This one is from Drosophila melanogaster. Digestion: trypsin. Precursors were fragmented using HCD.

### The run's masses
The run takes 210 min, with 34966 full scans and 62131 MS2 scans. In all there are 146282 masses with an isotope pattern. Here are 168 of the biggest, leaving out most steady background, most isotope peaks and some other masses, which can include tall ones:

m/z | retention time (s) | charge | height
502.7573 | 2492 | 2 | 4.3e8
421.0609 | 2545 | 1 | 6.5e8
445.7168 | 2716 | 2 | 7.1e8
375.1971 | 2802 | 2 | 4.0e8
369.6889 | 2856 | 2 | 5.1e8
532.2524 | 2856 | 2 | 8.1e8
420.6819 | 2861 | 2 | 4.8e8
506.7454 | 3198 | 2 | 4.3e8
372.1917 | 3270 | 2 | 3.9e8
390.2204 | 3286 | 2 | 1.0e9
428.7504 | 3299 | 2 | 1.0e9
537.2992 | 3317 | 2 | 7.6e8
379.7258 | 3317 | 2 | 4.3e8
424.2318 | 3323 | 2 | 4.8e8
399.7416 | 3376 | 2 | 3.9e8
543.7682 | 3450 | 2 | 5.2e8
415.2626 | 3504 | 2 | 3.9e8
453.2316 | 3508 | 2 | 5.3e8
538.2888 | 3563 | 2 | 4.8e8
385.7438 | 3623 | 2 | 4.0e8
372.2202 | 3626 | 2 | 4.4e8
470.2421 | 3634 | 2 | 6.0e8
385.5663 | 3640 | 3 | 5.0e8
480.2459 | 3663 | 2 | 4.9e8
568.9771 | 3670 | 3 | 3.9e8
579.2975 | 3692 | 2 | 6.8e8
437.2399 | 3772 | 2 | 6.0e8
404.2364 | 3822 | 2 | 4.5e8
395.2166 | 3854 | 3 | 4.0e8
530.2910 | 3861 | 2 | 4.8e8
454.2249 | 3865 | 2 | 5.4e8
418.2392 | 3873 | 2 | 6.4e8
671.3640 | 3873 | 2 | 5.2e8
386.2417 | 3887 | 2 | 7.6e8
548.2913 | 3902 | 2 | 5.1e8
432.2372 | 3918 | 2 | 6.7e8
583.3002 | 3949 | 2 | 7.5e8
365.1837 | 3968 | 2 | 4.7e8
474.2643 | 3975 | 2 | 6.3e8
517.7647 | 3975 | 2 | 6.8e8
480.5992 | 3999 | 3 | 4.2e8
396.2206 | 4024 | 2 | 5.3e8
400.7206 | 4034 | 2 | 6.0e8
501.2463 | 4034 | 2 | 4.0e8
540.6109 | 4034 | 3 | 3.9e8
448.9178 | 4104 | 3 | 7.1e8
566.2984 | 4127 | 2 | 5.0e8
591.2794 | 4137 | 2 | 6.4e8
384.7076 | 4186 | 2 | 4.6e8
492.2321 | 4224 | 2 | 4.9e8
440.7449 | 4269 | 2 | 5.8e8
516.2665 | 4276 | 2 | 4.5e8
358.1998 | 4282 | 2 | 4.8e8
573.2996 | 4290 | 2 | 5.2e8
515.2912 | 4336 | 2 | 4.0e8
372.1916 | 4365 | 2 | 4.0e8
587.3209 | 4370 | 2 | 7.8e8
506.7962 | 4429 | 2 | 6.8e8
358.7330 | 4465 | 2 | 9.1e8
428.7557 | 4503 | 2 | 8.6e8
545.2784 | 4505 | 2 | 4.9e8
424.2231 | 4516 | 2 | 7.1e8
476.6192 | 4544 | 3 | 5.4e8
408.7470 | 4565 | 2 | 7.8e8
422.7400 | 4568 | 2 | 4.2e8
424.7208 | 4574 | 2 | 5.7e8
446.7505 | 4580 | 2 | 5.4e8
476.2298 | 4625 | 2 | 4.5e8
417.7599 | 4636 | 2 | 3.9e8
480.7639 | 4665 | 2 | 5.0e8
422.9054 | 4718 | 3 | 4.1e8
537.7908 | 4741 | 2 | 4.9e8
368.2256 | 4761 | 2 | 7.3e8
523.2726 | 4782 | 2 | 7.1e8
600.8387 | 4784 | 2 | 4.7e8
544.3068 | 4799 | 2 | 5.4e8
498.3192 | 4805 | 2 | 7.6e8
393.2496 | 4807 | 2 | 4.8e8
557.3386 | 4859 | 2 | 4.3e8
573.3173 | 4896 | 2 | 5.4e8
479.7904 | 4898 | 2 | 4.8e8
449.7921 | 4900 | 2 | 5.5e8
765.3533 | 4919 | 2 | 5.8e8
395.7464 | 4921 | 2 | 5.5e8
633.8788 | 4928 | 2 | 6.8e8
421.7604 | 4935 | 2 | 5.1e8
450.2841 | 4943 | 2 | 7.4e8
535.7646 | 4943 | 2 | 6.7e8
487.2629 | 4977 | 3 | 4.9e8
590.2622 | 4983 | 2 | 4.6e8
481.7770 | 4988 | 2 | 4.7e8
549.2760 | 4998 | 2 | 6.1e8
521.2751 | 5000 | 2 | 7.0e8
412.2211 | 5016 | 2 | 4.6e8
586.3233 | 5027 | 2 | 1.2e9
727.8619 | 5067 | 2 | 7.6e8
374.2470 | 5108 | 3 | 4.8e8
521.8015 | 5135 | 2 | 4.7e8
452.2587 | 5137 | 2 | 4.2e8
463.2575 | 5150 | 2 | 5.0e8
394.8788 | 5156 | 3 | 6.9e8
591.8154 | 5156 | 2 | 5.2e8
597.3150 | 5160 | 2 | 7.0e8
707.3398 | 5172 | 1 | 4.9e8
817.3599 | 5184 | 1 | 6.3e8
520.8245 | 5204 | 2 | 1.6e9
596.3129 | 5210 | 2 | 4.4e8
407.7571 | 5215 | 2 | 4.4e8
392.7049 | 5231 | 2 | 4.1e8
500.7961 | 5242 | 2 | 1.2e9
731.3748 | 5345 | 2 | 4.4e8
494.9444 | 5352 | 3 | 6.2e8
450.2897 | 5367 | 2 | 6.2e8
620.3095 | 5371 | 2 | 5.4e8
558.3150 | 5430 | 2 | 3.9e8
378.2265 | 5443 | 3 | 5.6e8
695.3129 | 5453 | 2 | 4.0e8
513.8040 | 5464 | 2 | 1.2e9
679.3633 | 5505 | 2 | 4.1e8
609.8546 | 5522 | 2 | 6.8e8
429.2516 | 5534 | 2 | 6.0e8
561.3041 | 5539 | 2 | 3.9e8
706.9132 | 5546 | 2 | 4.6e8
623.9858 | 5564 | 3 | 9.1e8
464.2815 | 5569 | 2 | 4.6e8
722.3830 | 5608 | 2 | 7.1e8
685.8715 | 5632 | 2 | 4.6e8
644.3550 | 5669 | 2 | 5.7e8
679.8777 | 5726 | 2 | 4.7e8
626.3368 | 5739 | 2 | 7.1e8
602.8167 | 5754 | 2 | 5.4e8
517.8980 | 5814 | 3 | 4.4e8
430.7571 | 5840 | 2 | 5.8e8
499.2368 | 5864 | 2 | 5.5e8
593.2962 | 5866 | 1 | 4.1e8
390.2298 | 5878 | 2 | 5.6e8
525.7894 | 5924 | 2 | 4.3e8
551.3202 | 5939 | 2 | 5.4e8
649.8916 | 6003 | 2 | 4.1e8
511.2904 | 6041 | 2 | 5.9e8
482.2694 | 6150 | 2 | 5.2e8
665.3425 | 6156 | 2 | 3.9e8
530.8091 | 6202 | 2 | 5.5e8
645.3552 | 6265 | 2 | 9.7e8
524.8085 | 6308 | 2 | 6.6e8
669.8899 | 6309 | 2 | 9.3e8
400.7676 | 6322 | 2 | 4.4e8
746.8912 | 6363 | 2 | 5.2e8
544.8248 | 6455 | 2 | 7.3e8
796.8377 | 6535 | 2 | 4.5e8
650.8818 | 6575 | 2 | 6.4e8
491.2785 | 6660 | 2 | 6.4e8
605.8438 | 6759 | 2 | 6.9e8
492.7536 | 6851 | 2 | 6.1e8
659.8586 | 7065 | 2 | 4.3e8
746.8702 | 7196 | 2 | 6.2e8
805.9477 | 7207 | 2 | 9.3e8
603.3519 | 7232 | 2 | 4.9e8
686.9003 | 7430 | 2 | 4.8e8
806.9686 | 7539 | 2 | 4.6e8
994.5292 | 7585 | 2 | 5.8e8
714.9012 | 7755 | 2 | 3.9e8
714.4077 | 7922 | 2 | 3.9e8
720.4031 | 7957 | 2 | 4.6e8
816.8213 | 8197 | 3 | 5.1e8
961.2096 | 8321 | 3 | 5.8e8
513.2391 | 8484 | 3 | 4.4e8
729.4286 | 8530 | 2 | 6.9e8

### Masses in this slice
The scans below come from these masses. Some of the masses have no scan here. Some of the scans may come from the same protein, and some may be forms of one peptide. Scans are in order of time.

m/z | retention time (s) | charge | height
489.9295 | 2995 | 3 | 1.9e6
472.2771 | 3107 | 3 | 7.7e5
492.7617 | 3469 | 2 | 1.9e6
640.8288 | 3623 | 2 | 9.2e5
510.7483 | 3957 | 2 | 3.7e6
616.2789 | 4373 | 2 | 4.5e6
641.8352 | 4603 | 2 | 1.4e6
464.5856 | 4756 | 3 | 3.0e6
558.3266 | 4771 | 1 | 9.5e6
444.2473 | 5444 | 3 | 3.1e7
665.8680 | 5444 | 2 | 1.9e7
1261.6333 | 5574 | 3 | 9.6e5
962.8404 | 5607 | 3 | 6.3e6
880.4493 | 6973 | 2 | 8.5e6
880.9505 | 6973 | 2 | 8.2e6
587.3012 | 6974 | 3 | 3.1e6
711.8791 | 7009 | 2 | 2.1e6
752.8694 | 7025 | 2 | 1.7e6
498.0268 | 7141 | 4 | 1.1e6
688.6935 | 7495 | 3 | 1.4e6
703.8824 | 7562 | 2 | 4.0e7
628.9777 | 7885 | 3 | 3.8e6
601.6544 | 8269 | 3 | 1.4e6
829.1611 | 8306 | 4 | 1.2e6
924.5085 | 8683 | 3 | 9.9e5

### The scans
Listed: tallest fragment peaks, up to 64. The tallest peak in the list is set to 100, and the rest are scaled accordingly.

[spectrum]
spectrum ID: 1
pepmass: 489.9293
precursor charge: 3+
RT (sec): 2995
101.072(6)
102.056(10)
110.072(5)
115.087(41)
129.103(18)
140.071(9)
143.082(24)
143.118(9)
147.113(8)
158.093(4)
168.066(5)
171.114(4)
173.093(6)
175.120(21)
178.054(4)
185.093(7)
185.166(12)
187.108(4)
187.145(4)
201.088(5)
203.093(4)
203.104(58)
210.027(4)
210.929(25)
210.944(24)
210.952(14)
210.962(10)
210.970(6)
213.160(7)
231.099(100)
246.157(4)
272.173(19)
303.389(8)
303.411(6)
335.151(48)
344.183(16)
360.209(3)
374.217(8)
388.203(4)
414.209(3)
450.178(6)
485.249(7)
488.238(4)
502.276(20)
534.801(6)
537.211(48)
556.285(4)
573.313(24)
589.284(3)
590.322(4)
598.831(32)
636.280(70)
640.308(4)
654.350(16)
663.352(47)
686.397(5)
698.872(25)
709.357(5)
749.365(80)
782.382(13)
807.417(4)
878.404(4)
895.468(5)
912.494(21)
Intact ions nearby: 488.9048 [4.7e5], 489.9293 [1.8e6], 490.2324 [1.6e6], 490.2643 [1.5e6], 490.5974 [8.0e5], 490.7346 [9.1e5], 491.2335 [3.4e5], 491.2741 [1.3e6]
Ions assigned: 175.12 [y1+] | 246.16 [y2+] | 374.22 [y3+] | 502.28 [y4+] | 573.31 [y5+] | 686.40 [y6+] | 912.49 [y8+] | 534.80 [y9++] | 598.83 [y10++] | 663.35 [y11++] | 698.87 [y12++] | 143.08 [b2+] | 556.29 [b5+] | 782.38 [b7+] | 895.47 [b8+] | 158.09 [y1-NH3+] | 485.25 [y4-NH3+] | 590.32 [y10-NH3++] | 654.35 [y11-H2O++] | 115.09 [a2+] | 414.21 [int. EQR] | 101.07 [immonium Q] | 102.06 [immonium E]
Top candidate: AAEQRPEIAQQAR
Conf.: very high

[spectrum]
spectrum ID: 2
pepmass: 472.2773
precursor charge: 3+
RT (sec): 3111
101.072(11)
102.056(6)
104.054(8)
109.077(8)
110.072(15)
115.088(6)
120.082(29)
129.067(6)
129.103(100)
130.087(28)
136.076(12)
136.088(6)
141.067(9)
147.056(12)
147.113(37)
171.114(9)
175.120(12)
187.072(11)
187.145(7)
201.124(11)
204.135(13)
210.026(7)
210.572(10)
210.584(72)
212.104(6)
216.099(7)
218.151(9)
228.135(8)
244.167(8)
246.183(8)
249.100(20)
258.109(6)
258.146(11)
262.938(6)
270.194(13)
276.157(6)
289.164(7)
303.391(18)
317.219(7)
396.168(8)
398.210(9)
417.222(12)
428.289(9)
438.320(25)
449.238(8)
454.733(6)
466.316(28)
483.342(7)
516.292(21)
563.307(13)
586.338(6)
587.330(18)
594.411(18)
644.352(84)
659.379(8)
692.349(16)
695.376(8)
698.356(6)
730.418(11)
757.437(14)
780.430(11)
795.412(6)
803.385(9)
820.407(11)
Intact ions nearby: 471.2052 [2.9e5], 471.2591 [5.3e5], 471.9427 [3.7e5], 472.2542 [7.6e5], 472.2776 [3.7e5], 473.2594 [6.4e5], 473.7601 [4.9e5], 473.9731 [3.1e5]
Ions assigned: 147.11 [y1+] | 276.16 [y2+] | 563.31 [y5+] | 692.35 [y6+] | 820.41 [y7+] | 270.19 [b2+] | 466.32 [b4+] | 594.41 [b5+] | 129.10 [y1-H2O+] | 130.09 [y1-NH3+] | 258.15 [y2-H2O+] | 803.39 [y7-NH3+] | 175.12 [b3-H2O++] | 438.32 [a4+] | 101.07 [immonium Q] | 102.06 [immonium E]
Top candidate: RLPVKQESSLEK isolated at M+1
Conf.: very high

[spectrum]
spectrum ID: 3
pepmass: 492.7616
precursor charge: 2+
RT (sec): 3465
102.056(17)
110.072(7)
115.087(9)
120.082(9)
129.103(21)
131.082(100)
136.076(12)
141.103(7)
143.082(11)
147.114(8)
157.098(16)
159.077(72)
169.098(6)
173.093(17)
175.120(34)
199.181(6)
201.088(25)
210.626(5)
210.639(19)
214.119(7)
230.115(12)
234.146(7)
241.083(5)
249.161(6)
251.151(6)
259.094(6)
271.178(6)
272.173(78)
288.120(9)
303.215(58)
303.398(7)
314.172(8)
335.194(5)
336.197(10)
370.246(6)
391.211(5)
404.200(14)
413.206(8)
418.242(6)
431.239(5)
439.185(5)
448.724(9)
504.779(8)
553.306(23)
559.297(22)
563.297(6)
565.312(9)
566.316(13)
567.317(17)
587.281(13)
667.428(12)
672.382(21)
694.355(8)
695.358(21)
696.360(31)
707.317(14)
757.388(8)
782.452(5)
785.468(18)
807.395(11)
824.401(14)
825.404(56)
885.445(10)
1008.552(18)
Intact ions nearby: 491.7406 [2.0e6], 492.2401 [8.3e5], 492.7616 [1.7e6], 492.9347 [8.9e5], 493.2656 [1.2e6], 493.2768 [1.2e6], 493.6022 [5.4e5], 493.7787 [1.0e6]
Ions assigned: 175.12 [y1+] | 272.17 [y2+] | 587.28 [y5+] | 757.39 [y7+] | 885.45 [y9+] | 157.10 [b2+] | 129.10 [a2+] | 102.06 [immonium E]
Top candidate: VGAGLAEDPR
Conf.: very high

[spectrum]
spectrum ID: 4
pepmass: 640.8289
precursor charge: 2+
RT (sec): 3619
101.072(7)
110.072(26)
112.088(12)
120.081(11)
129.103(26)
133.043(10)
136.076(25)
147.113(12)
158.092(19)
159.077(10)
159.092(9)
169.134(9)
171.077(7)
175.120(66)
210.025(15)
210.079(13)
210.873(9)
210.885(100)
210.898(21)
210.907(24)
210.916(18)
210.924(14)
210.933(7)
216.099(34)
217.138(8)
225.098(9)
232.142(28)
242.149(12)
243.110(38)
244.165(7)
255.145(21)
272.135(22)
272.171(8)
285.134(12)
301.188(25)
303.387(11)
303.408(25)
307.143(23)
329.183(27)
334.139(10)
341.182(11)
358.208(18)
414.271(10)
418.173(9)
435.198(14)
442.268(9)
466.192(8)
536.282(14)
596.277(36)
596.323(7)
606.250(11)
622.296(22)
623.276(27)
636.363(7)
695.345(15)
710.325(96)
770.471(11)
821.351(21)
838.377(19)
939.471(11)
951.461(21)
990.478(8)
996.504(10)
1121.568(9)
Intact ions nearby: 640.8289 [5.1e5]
Ions assigned: 175.12 [y1+] | 232.14 [y2+] | 710.33 [y6+] | 838.38 [y7+] | 951.46 [y8+] | 1121.57 [y10+] | 159.08 [b2+] | 216.10 [b3+] | 329.18 [b4+] | 442.27 [b5+] | 158.09 [y1-NH3+] | 821.35 [y7-NH3+] | 301.19 [a4+] | 414.27 [a5+] | 242.15 [int. AGL] | 101.07 [immonium Q] | 110.07 [immonium H] | 112.09 [immonium R-NH3]
Top candidate: SAGLLQPEHDGR isolated at M+1
Conf.: very high

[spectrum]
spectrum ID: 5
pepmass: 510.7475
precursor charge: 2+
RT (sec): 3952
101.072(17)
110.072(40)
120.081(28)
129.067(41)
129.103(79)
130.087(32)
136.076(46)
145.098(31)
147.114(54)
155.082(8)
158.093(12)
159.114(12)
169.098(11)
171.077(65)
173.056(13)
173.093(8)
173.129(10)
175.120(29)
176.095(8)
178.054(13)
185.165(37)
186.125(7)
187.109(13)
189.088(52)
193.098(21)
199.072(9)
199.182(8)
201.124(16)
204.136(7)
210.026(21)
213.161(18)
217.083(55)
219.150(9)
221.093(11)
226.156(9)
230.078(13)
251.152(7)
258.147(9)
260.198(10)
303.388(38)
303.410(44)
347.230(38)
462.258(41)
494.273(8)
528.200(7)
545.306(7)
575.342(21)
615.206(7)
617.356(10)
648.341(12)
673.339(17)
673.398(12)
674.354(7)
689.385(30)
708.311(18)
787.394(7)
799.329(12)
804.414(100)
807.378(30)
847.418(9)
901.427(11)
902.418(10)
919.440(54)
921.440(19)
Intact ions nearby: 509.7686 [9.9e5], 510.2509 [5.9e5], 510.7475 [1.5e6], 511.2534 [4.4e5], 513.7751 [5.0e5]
Ions assigned: 147.11 [y1+] | 260.20 [y2+] | 347.23 [y3+] | 462.26 [y4+] | 575.34 [y5+] | 689.39 [y6+] | 804.41 [y7+] | 919.44 [y8+] | 217.08 [b2+] | 129.10 [y1-H2O+] | 130.09 [y1-NH3+] | 787.39 [y7-NH3+] | 901.43 [y8-H2O+] | 902.42 [y8-NH3+] | 199.07 [b2-H2O+] | 189.09 [a2+]
Top candidate: TDDNLDSLK
Conf.: very high

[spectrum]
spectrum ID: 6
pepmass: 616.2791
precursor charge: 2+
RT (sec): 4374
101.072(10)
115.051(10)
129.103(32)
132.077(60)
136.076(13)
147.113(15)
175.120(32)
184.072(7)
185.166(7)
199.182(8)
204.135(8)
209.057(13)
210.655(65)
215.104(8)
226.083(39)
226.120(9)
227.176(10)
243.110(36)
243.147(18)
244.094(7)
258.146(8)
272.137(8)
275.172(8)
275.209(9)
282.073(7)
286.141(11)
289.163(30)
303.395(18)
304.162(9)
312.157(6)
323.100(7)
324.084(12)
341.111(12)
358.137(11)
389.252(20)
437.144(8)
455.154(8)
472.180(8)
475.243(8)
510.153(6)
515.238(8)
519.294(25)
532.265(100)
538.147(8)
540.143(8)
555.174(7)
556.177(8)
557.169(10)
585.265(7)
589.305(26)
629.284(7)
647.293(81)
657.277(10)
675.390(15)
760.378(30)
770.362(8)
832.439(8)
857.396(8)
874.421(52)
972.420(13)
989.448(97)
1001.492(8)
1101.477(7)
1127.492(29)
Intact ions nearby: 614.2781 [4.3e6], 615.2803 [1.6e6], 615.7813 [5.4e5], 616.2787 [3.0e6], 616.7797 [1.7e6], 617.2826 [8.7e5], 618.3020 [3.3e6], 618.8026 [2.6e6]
Ions assigned: 175.12 [y1+] | 289.16 [y2+] | 475.24 [y3+] | 532.27 [y4+] | 647.29 [y5+] | 760.38 [y6+] | 874.42 [y7+] | 989.45 [y8+] | 243.11 [b2+] | 358.14 [b3+] | 472.18 [b4+] | 585.27 [b5+] | 272.14 [y2-NH3+] | 515.24 [y4-NH3+] | 629.28 [y5-H2O+] | 857.40 [y7-NH3+] | 972.42 [y8-NH3+] | 226.08 [b2-NH3+] | 341.11 [b3-NH3+] | 455.15 [b4-NH3+] | 244.09 [int. QD] | 286.14 [int. LDG] | 101.07 [immonium Q]
Top candidate: NQDNLDGWNR
Conf.: very high

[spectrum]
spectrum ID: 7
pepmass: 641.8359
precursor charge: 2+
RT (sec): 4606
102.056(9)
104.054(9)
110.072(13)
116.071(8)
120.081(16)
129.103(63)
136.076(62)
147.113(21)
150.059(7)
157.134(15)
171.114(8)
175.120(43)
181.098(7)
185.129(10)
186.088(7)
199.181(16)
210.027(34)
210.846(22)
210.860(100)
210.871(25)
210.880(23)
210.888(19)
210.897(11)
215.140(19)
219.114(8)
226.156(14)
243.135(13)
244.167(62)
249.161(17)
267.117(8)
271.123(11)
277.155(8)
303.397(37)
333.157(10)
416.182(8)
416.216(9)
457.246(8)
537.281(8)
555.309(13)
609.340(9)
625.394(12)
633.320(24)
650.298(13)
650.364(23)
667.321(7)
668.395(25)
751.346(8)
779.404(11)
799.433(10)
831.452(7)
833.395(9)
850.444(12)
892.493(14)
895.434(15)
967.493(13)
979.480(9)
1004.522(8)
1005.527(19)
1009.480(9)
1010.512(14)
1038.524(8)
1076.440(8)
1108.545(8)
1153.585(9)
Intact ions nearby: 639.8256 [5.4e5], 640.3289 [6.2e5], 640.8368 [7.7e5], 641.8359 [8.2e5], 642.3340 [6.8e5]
Ions assigned: 175.12 [y1+] | 779.40 [y6+] | 850.44 [y7+] | 979.48 [y8+] | 667.32 [b5+] | 895.43 [b7+] | 1009.48 [b8+] | 1108.55 [b9+] | 650.30 [b5-NH3+] | 633.32 [precursor-NH3++] | 102.06 [immonium E] | 120.08 [immonium F] | 136.08 [immonium Y]
Top candidate: RFEAYVENVR
Conf.: very high

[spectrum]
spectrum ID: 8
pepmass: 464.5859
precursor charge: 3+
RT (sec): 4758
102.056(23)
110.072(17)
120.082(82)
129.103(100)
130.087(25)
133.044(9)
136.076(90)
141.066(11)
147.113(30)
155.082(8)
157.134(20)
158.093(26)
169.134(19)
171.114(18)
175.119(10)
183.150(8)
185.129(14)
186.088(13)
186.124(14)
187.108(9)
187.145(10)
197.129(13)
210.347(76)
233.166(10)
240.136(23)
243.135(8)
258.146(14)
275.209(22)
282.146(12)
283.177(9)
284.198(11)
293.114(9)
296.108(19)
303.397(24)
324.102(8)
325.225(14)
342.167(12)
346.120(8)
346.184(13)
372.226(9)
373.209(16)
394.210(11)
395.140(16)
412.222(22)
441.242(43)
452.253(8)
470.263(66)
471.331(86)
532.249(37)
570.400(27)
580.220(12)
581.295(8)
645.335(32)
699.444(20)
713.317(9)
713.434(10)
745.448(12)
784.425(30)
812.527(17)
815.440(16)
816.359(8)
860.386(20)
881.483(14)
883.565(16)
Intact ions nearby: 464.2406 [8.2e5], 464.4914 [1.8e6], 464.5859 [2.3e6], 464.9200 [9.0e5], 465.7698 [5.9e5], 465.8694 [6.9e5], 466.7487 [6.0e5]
Ions assigned: 147.11 [y1+] | 275.21 [y2+] | 471.33 [y4+] | 570.40 [y5+] | 699.44 [y6+] | 812.53 [y7+] | 883.57 [y8+] | 186.09 [b2+] | 346.12 [b3+] | 580.22 [b5+] | 129.10 [y1-H2O+] | 130.09 [y1-NH3+] | 158.09 [a2+] | 325.23 [int. PVK] | 395.14 [int. AC[Carbamidomethyl]Y] | 102.06 [immonium E] | 133.04 [immonium C(cam)] | 136.08 [immonium Y]
Top candidate: NAC[Carbamidomethyl]YALEVPVKK
Conf.: very high

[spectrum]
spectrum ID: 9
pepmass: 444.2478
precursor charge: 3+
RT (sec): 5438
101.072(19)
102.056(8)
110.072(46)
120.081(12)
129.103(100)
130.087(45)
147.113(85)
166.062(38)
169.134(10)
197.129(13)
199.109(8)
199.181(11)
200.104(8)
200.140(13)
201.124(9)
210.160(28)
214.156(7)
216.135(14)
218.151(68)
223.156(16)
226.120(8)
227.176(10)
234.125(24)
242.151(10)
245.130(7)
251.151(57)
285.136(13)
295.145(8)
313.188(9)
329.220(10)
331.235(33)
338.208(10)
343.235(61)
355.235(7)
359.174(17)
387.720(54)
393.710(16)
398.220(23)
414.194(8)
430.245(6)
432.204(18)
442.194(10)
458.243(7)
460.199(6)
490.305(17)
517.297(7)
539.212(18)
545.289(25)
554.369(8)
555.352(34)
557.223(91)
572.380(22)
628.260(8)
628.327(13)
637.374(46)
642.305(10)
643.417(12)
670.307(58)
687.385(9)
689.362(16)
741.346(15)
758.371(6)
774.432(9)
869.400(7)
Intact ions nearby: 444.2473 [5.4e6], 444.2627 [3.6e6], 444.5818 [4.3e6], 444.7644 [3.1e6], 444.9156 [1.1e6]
Ions assigned: 147.11 [y1+] | 218.15 [y2+] | 331.24 [y3+] | 572.38 [y5+] | 643.42 [y6+] | 129.10 [y1-H2O+] | 130.09 [y1-NH3+] | 200.14 [y2-H2O+] | 201.12 [y2-NH3+] | 555.35 [y5-NH3+] | 442.19 [b4-H2O+] | 557.22 [b5-H2O+] | 670.31 [b6-H2O+] | 741.35 [b7-H2O+] | 869.40 [b8-H2O+] | 102.06 [a1+] | 313.19 [int. LAQ] | 355.24 [int. QLI] | 101.07 [immonium Q]
Top candidate: ESDKDLAQLIAK
Conf.: very high
Likely co-fragmented peptide: IHFFPVK (2+), giving 251.15 [b2+] | 343.24 [y3+] | 398.22 [b3+] | 490.31 [y4+] | 545.29 [b4+] | 637.37 [y5+] | 774.43 [y6+]

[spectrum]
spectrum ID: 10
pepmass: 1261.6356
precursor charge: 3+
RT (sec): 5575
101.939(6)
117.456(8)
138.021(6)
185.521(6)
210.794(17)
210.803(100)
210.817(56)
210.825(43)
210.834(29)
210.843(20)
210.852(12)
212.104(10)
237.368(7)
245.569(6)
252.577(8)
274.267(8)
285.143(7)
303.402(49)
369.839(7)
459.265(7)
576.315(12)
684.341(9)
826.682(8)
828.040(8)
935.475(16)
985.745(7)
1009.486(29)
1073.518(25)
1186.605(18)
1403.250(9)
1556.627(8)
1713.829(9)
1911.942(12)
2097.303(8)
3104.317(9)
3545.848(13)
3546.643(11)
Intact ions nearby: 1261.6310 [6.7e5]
Ions assigned: no ion series assigned
Top candidate: no reliable match

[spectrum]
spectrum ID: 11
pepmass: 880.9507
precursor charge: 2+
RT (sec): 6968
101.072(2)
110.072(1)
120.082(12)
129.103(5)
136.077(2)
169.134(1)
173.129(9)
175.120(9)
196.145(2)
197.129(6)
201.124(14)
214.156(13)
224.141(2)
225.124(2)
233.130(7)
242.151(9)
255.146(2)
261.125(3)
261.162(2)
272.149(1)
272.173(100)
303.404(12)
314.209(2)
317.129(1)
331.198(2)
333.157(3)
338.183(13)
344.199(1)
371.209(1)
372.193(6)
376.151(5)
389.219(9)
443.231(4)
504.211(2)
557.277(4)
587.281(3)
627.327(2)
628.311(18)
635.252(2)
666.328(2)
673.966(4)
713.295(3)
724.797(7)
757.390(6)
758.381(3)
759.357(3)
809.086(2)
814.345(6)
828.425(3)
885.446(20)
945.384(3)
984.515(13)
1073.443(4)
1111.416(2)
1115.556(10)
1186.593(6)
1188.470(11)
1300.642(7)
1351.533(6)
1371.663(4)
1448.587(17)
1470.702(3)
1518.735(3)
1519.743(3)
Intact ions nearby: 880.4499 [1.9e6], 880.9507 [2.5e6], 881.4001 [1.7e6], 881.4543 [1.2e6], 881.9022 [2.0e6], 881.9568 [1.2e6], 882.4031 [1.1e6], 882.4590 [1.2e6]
Ions assigned: 175.12 [y1+] | 272.17 [y2+] | 587.28 [y5+] | 757.39 [y7+] | 828.43 [y8+] | 885.45 [y9+] | 443.23 [y9++] | 984.52 [y10+] | 1115.56 [y11+] | 1186.59 [y12+] | 1300.64 [y13+] | 1371.66 [y14+] | 1518.74 [y15+] | 242.15 [b2+] | 389.22 [b3+] | 255.15 [y2-NH3+] | 224.14 [b2-H2O+] | 225.12 [b2-NH3+] | 371.21 [b3-H2O+] | 372.19 [b3-NH3+] | 557.28 [b5-NH3+] | 627.33 [b6-H2O+] | 628.31 [b6-NH3+] | 759.36 [b7-NH3+] | 1470.70 [b15-H2O+] | 101.07 [a1+] | 214.16 [a2+] | 261.16 [int. LF] | 317.13 [int. NAM] | 333.16 [int. FAN] | 120.08 [immonium F] | 1519.74 [y15+ 13C]
Top candidate: QLFANAMVGAGLAEDPR isolated at M+1
Conf.: very high

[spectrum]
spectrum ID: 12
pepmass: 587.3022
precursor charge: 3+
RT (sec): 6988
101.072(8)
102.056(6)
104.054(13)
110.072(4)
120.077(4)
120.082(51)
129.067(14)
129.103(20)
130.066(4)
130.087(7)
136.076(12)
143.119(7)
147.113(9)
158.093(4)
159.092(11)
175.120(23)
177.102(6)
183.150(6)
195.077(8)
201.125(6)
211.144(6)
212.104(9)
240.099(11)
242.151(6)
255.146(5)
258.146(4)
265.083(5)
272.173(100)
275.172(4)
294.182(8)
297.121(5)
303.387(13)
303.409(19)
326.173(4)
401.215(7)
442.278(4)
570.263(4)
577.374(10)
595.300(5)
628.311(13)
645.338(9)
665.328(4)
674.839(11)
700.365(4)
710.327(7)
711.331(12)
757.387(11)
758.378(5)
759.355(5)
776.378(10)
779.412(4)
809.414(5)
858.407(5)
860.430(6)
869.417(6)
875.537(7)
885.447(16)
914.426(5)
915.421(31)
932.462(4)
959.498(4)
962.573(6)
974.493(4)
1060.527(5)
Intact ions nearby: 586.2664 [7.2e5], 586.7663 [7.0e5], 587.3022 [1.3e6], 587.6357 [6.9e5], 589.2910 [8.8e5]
Compared with scan 3, the neutral mass is about 775.38 Da heavier. The peaks in common include scan 3's y1+, y2+, y7+ and y9+. Shifted by that mass: that scan's b2+ to 932.46 (b9+ here).
Ions assigned: 175.12 [y1+] | 272.17 [y2+] | 700.37 [y6+] | 757.39 [y7+] | 885.45 [y9+] | 242.15 [b2+] | 645.34 [b6+] | 776.38 [b7+] | 932.46 [b9+] | 1060.53 [b11+] | 158.09 [y1-NH3+] | 255.15 [y2-NH3+] | 628.31 [b6-NH3+] | 759.36 [b7-NH3+] | 101.07 [a1+] | 129.07 [int. GA] | 102.06 [immonium E] | 104.05 [immonium M] | 120.08 [immonium F]
Top candidate: QLFANAMVGAGLAEDPR
Conf.: very high

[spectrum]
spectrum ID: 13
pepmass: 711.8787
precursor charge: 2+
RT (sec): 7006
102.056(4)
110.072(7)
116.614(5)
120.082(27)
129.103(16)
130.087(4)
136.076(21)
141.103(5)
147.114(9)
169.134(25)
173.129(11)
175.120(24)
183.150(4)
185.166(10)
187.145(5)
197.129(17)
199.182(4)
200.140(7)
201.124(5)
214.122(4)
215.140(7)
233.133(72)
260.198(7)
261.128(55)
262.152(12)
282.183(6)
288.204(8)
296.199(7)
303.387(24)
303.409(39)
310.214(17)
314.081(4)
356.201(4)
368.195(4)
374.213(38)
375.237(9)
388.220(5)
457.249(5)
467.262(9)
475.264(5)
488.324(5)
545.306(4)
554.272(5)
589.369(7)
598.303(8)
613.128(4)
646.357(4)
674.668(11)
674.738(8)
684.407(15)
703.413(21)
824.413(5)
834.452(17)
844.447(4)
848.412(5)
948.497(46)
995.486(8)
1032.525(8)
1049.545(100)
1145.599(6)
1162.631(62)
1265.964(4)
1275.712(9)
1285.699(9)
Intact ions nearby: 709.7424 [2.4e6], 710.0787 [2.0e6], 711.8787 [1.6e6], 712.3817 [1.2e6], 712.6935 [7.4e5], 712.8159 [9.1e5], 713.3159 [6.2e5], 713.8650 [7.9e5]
Ions assigned: 175.12 [y1+] | 262.15 [y2+] | 375.24 [y3+] | 488.32 [y4+] | 589.37 [y5+] | 703.41 [y6+] | 834.45 [y7+] | 948.50 [y8+] | 1049.55 [y9+] | 1162.63 [y10+] | 1275.71 [y11+] | 261.13 [b2+] | 374.21 [b3+] | 475.26 [b4+] | 1032.53 [y9-NH3+] | 1145.60 [y10-NH3+] | 197.13 [b2-CH4SO+] | 310.21 [b3-CH4SO+] | 356.20 [b3-H2O+] | 457.25 [b4-H2O+] | 233.13 [a2+] | 173.13 [int. LS-CO] | 187.15 [int. LT-CO] | 201.12 [int. LS] | 215.14 [int. LT]
Top candidate: M[Oxidation]LLTNMNTLLSR
Conf.: very high

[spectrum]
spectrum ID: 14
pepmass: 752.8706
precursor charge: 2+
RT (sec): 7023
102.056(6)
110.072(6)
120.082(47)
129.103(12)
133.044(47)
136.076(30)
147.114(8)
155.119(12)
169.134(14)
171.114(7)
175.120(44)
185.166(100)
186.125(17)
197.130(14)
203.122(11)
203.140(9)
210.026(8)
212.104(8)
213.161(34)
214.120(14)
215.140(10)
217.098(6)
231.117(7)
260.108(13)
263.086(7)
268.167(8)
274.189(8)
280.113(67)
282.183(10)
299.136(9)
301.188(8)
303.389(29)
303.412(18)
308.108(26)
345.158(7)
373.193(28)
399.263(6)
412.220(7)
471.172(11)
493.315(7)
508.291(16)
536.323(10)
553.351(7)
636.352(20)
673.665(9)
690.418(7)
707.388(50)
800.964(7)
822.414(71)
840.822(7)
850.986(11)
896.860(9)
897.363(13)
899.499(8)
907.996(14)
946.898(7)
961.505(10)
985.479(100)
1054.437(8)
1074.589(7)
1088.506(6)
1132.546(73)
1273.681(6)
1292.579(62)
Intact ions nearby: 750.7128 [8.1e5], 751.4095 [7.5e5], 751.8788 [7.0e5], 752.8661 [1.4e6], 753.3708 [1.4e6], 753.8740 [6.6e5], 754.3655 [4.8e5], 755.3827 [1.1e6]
Ions assigned: 175.12 [y1+] | 274.19 [y2+] | 508.29 [y4+] | 636.35 [y5+] | 707.39 [y6+] | 822.41 [y7+] | 985.48 [y8+] | 1132.55 [y9+] | 1292.58 [y10+] | 213.16 [b2+] | 373.19 [b3+] | 185.17 [a2+] | 260.11 [int. VC[Carbamidomethyl]] | 280.11 [int. C[Carbamidomethyl]F-CO] | 308.11 [int. C[Carbamidomethyl]F] | 471.17 [int. C[Carbamidomethyl]FY] | 120.08 [immonium F] | 133.04 [immonium C(cam)] | 136.08 [immonium Y]
Top candidate: LVC[Carbamidomethyl]FYDAQSFVR
Conf.: very high

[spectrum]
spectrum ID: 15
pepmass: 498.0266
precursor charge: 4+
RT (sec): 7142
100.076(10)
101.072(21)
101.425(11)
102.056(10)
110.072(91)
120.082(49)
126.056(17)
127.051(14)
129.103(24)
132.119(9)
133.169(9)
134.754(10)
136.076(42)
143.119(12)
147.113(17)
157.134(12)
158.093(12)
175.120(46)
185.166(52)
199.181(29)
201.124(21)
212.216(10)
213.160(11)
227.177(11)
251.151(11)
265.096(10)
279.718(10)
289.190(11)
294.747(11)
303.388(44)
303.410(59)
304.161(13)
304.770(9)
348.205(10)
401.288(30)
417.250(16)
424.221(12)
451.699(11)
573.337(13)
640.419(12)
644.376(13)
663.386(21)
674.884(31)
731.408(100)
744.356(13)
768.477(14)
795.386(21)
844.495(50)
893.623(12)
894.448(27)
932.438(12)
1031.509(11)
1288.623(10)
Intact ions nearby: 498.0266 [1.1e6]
Ions assigned: 175.12 [y1+] | 401.29 [y3+] | 573.34 [y5+] | 644.38 [y6+] | 731.41 [y7+] | 844.50 [y8+] | 213.16 [b2+] | 158.09 [y1-NH3+] | 185.17 [a2+] | 101.07 [immonium Q] | 110.07 [immonium H] | 120.08 [immonium F]
Top candidate: IVDRFQFTHLSAGDLLR isolated at M+1
Conf.: high

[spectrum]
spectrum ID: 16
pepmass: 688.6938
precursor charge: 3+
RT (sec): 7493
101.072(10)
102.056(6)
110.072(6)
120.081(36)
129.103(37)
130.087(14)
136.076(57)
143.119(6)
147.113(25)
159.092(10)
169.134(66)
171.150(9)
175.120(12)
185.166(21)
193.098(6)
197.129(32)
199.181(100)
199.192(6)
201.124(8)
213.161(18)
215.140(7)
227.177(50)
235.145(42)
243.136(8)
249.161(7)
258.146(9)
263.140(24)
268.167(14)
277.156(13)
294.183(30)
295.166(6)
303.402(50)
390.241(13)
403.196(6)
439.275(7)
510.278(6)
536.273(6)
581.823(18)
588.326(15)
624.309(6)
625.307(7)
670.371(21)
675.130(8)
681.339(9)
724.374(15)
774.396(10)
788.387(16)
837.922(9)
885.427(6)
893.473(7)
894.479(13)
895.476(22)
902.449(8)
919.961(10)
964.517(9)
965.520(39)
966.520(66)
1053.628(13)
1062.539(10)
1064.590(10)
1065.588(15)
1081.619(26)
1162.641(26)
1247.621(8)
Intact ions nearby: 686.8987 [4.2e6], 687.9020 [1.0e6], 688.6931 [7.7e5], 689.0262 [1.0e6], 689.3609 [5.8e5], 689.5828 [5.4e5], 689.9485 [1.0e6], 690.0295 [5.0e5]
Ions assigned: 147.11 [y1+] | 294.18 [y2+] | 1062.54 [y9+] | 1247.62 [y11+] | 624.31 [y11++] | 681.34 [y12++] | 788.39 [y14++] | 837.92 [y15++] | 227.18 [b2+] | 390.24 [b3+] | 129.10 [y1-H2O+] | 130.09 [y1-NH3+] | 277.16 [y2-NH3+] | 199.18 [a2+] | 101.07 [immonium Q] | 110.07 [immonium H] | 120.08 [immonium F] | 136.08 [immonium Y]
Top candidate: LLYVVDNGQADHFNALFK
Conf.: high

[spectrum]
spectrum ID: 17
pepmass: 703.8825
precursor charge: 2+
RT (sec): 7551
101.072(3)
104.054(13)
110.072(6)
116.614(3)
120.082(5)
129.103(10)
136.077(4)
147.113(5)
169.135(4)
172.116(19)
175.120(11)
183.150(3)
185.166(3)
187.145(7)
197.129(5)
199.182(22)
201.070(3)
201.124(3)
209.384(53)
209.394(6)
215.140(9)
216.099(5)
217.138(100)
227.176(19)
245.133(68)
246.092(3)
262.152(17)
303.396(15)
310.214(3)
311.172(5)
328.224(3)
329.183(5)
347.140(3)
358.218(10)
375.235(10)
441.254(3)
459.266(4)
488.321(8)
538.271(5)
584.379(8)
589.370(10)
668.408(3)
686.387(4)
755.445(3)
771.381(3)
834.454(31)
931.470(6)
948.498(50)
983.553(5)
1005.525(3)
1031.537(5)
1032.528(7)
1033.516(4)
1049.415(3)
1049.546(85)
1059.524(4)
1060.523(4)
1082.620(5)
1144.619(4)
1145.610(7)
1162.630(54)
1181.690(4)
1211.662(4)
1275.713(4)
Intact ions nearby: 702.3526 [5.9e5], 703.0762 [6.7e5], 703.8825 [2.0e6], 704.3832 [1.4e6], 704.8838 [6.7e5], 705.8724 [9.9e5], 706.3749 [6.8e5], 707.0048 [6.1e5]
Relative to scan 13, the neutral mass is about 15.99 Da lighter. Recurring here: that scan's y3+, y4+, y5+, y7+, y8+, y9+, y10+ and y11+. Moved by the same mass: scan 13's b2+ to 245.13, b3+ to 358.22, b4+ to 459.27.
Ions assigned: 175.12 [y1+] | 262.15 [y2+] | 375.24 [y3+] | 488.32 [y4+] | 589.37 [y5+] | 834.45 [y7+] | 948.50 [y8+] | 1049.55 [y9+] | 1162.63 [y10+] | 1275.71 [y11+] | 245.13 [b2+] | 358.22 [b3+] | 459.27 [b4+] | 1032.53 [b9+] | 1145.61 [b10+] | 686.39 [y6-NH3+] | 931.47 [y8-NH3+] | 1031.54 [y9-H2O+] | 1144.62 [y10-H2O+] | 441.25 [b4-H2O+] | 217.14 [a2+] | 187.15 [int. LT-CO] | 197.13 [int. LT-H2O] | 199.18 [int. LL-CO] | 201.12 [int. LS] | 215.14 [int. LT] | 216.10 [int. TN] | 227.18 [int. LL] | 246.09 [int. NM] | 310.21 [int. LLT-H2O] | 311.17 [int. LTN-H2O] | 328.22 [int. LLT] | 329.18 [int. LTN] | 347.14 [int. TNM] | 104.05 [immonium M]
Top candidate: MLLTNMNTLLSR
Conf.: very high

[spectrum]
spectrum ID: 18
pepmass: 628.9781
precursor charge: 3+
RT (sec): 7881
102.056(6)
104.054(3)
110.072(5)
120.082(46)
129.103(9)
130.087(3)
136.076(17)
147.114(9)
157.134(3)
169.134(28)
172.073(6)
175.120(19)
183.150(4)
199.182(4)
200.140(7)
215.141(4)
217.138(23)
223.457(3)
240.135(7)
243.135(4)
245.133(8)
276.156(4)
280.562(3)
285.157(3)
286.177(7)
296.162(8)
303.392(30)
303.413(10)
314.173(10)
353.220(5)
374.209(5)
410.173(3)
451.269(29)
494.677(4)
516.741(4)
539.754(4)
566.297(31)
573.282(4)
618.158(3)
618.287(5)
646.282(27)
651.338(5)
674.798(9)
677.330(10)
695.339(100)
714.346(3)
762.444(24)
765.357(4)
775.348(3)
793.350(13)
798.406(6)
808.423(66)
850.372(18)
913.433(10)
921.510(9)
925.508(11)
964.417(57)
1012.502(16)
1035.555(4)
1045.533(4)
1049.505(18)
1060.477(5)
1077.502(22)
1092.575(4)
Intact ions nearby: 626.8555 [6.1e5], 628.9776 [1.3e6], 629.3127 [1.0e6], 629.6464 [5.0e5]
Ions assigned: 175.12 [y1+] | 451.27 [y3+] | 566.30 [y4+] | 695.34 [y5+] | 808.42 [y6+] | 921.51 [y7+] | 1035.56 [y8+] | 1092.58 [y9+] | 646.28 [b6+] | 793.35 [b7+] | 850.37 [b8+] | 964.42 [b9+] | 1077.50 [b10+] | 677.33 [y5-H2O+] | 775.35 [b7-H2O+] | 1060.48 [b10-NH3+] | 618.29 [a6+] | 765.36 [a7+] | 1049.51 [a10+] | 172.07 [int. GN] | 215.14 [int. IE-CO] | 243.14 [int. IE] | 285.16 [int. GNL] | 102.06 [immonium E] | 120.08 [immonium F] | 136.08 [immonium Y]
Top candidate: SREGSEFGNLIEDYIR
Conf.: very high
Likely co-fragmented peptide: LMVDFFVEEK (2+), giving 147.11 [y1+] | 245.13 [b2+] | 276.16 [y2+] | 651.34 [y5+] | 798.41 [y6+] | 913.43 [y7+] | 1012.50 [y8+]

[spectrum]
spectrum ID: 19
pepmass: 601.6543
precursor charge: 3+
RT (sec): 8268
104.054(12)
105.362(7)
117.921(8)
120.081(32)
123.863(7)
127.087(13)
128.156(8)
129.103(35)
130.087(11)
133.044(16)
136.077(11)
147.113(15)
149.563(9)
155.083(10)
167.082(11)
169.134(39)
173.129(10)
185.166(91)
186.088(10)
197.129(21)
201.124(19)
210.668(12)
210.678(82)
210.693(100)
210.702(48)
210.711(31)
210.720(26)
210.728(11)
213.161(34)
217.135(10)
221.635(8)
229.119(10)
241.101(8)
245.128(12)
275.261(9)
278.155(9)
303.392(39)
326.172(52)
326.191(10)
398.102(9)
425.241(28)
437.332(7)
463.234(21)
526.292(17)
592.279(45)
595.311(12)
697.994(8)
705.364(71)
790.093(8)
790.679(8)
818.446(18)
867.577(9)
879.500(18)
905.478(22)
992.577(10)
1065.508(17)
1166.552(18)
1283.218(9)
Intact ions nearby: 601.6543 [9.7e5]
Ions assigned: 147.11 [y1+] | 278.16 [y2+] | 463.23 [y4+] | 592.28 [y5+] | 705.36 [y6+] | 818.45 [y7+] | 905.48 [y8+] | 1065.51 [y9+] | 1166.55 [y10+] | 213.16 [b2+] | 129.10 [y1-H2O+] | 130.09 [y1-NH3+] | 185.17 [a2+] | 326.17 [int. PVE] | 425.24 [int. VPVE] | 526.29 [int. PVEVT] | 104.05 [immonium M] | 133.04 [immonium C(cam)]
Top candidate: IVPVEVTC[Carbamidomethyl]SLLENAMK
Conf.: very high

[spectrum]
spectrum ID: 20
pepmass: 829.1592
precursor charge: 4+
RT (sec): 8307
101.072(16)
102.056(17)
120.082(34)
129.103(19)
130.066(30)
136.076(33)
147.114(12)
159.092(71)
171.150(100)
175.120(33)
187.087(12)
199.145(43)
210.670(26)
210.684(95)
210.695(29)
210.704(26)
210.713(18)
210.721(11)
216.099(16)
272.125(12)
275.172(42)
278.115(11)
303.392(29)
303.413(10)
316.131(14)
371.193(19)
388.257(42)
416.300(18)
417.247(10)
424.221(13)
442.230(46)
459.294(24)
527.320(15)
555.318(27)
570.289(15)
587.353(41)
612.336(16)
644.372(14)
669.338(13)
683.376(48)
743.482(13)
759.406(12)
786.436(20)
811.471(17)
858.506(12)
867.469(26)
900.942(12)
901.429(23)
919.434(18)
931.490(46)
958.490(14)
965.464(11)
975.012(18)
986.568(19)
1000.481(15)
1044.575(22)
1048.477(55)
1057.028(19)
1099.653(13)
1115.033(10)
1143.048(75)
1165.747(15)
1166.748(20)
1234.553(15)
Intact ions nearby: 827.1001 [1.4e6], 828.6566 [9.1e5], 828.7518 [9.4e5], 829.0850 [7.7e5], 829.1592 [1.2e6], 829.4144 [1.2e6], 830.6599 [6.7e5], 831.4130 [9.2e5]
Ions assigned: 175.12 [y1+] | 416.30 [y3+] | 743.48 [y6+] | 858.51 [y7+] | 986.57 [y8+] | 1099.65 [y9+] | 867.47 [y14++] | 931.49 [y15++] | 975.01 [y16++] | 669.34 [b6+] | 919.43 [b8+] | 1048.48 [b9+] | 1234.55 [b10+] | 901.43 [b8-H2O+] | 101.07 [immonium Q] | 102.06 [immonium E] | 120.08 [immonium F] | 136.08 [immonium Y] | 159.09 [immonium W]
Top candidate: LGVHFDSYEWESQYSQQQIQDVLDKLR isolated at M+2
Conf.: very high

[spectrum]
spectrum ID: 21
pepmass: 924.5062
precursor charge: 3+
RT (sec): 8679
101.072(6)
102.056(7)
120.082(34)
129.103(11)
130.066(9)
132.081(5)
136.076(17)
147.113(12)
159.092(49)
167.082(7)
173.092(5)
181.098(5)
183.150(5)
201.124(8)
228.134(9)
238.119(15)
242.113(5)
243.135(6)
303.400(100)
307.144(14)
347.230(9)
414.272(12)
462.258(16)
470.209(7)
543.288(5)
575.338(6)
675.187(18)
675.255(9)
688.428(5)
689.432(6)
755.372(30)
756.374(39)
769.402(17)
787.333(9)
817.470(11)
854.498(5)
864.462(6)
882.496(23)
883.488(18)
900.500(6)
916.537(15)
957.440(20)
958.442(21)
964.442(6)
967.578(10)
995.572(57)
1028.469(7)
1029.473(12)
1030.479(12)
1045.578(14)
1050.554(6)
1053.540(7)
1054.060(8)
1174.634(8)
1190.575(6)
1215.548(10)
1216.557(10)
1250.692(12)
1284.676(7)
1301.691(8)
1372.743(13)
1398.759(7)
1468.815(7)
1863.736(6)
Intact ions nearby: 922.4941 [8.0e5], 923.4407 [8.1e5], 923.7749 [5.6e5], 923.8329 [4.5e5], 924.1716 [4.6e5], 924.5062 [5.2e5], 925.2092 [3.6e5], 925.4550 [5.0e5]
Ions assigned: 147.11 [y1+] | 347.23 [y3+] | 462.26 [y4+] | 575.34 [y5+] | 688.43 [y6+] | 817.47 [y7+] | 916.54 [y8+] | 1045.58 [y9+] | 1301.69 [y11+] | 1372.74 [y12+] | 769.40 [b6+] | 882.50 [b7+] | 995.57 [b8+] | 1250.69 [b11+] | 1468.82 [b13+] | 129.10 [y1-H2O+] | 1284.68 [y11-NH3+] | 967.58 [a8+] | 101.07 [immonium Q] | 102.06 [immonium E] | 120.08 [immonium F] | 159.09 [immonium W] | 689.43 [y6+ 13C]
Top candidate: RPTVEWILPSAFAQQEVELLDSLK isolated at M+2
Conf.: very high

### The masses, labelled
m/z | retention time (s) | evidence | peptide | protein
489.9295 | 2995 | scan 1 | AAEQRPEIAQQAR | ArgRS-m
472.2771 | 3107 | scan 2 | RLPVKQESSLEK isolated at M+1 | ArgRS-m
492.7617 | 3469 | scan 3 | VGAGLAEDPR | Trap1
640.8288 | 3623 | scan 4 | SAGLLQPEHDGR isolated at M+1 | ArgRS-m
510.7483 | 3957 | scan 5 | TDDNLDSLK | Cmpk
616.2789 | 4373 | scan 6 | NQDNLDGWNR | Cmpk
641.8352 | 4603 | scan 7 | RFEAYVENVR | ArgRS-m
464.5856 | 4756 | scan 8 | NAC[Carbamidomethyl]YALEVPVKK | ArgRS-m
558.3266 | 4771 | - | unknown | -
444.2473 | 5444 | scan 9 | ESDKDLAQLIAK | Trap1
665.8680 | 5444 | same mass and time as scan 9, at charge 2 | ESDKDLAQLIAK | Trap1
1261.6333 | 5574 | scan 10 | unknown | -
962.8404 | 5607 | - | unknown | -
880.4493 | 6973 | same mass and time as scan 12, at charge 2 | QLFANAMVGAGLAEDPR | Trap1
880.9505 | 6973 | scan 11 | QLFANAMVGAGLAEDPR isolated at M+1 | Trap1
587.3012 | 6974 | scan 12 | QLFANAMVGAGLAEDPR | Trap1
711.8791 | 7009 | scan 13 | M[Oxidation]LLTNMNTLLSR | Trap1
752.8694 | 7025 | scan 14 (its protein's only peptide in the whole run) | LVC[Carbamidomethyl]FYDAQSFVR | Idgf5 (rests on one peptide)
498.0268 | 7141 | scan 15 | IVDRFQFTHLSAGDLLR isolated at M+1 | Cmpk
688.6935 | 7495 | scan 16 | LLYVVDNGQADHFNALFK | ArgRS-m
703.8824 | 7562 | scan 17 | MLLTNMNTLLSR | Trap1
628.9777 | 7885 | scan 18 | SREGSEFGNLIEDYIR | Cmpk
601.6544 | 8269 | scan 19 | IVPVEVTC[Carbamidomethyl]SLLENAMK | Cmpk
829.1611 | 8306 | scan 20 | LGVHFDSYEWESQYSQQQIQDVLDKLR isolated at M+2 | ArgRS-m
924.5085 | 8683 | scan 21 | RPTVEWILPSAFAQQEVELLDSLK isolated at M+2 | ArgRS-m

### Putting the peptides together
- Scans 1, 2, 4, 7, 8, 16, 20 and 21: 8 peptides of Probable arginine--tRNA ligase, mitochondrial (ArgRS-m, Q8SXK2). These scans cover residues 40-51, 59-82, 85-94, 223-235, 271-309, 350-367 and 553-564 of its 594 residues.
- Scans 3, 9, 11, 12, 13 and 17: 4 peptides of Heat shock protein 75 kDa, mitochondrial (Trap1, A1Z6L9). These scans cover residues 646-686 of its 691 residues.
- Scans 5, 6, 15, 18 and 19: 5 peptides of adenylate kinase (Cmpk, Q8IGD0). These scans cover residues 134-150, 154-169, 173-188, 203-212 and 248-256 of its 304 residues.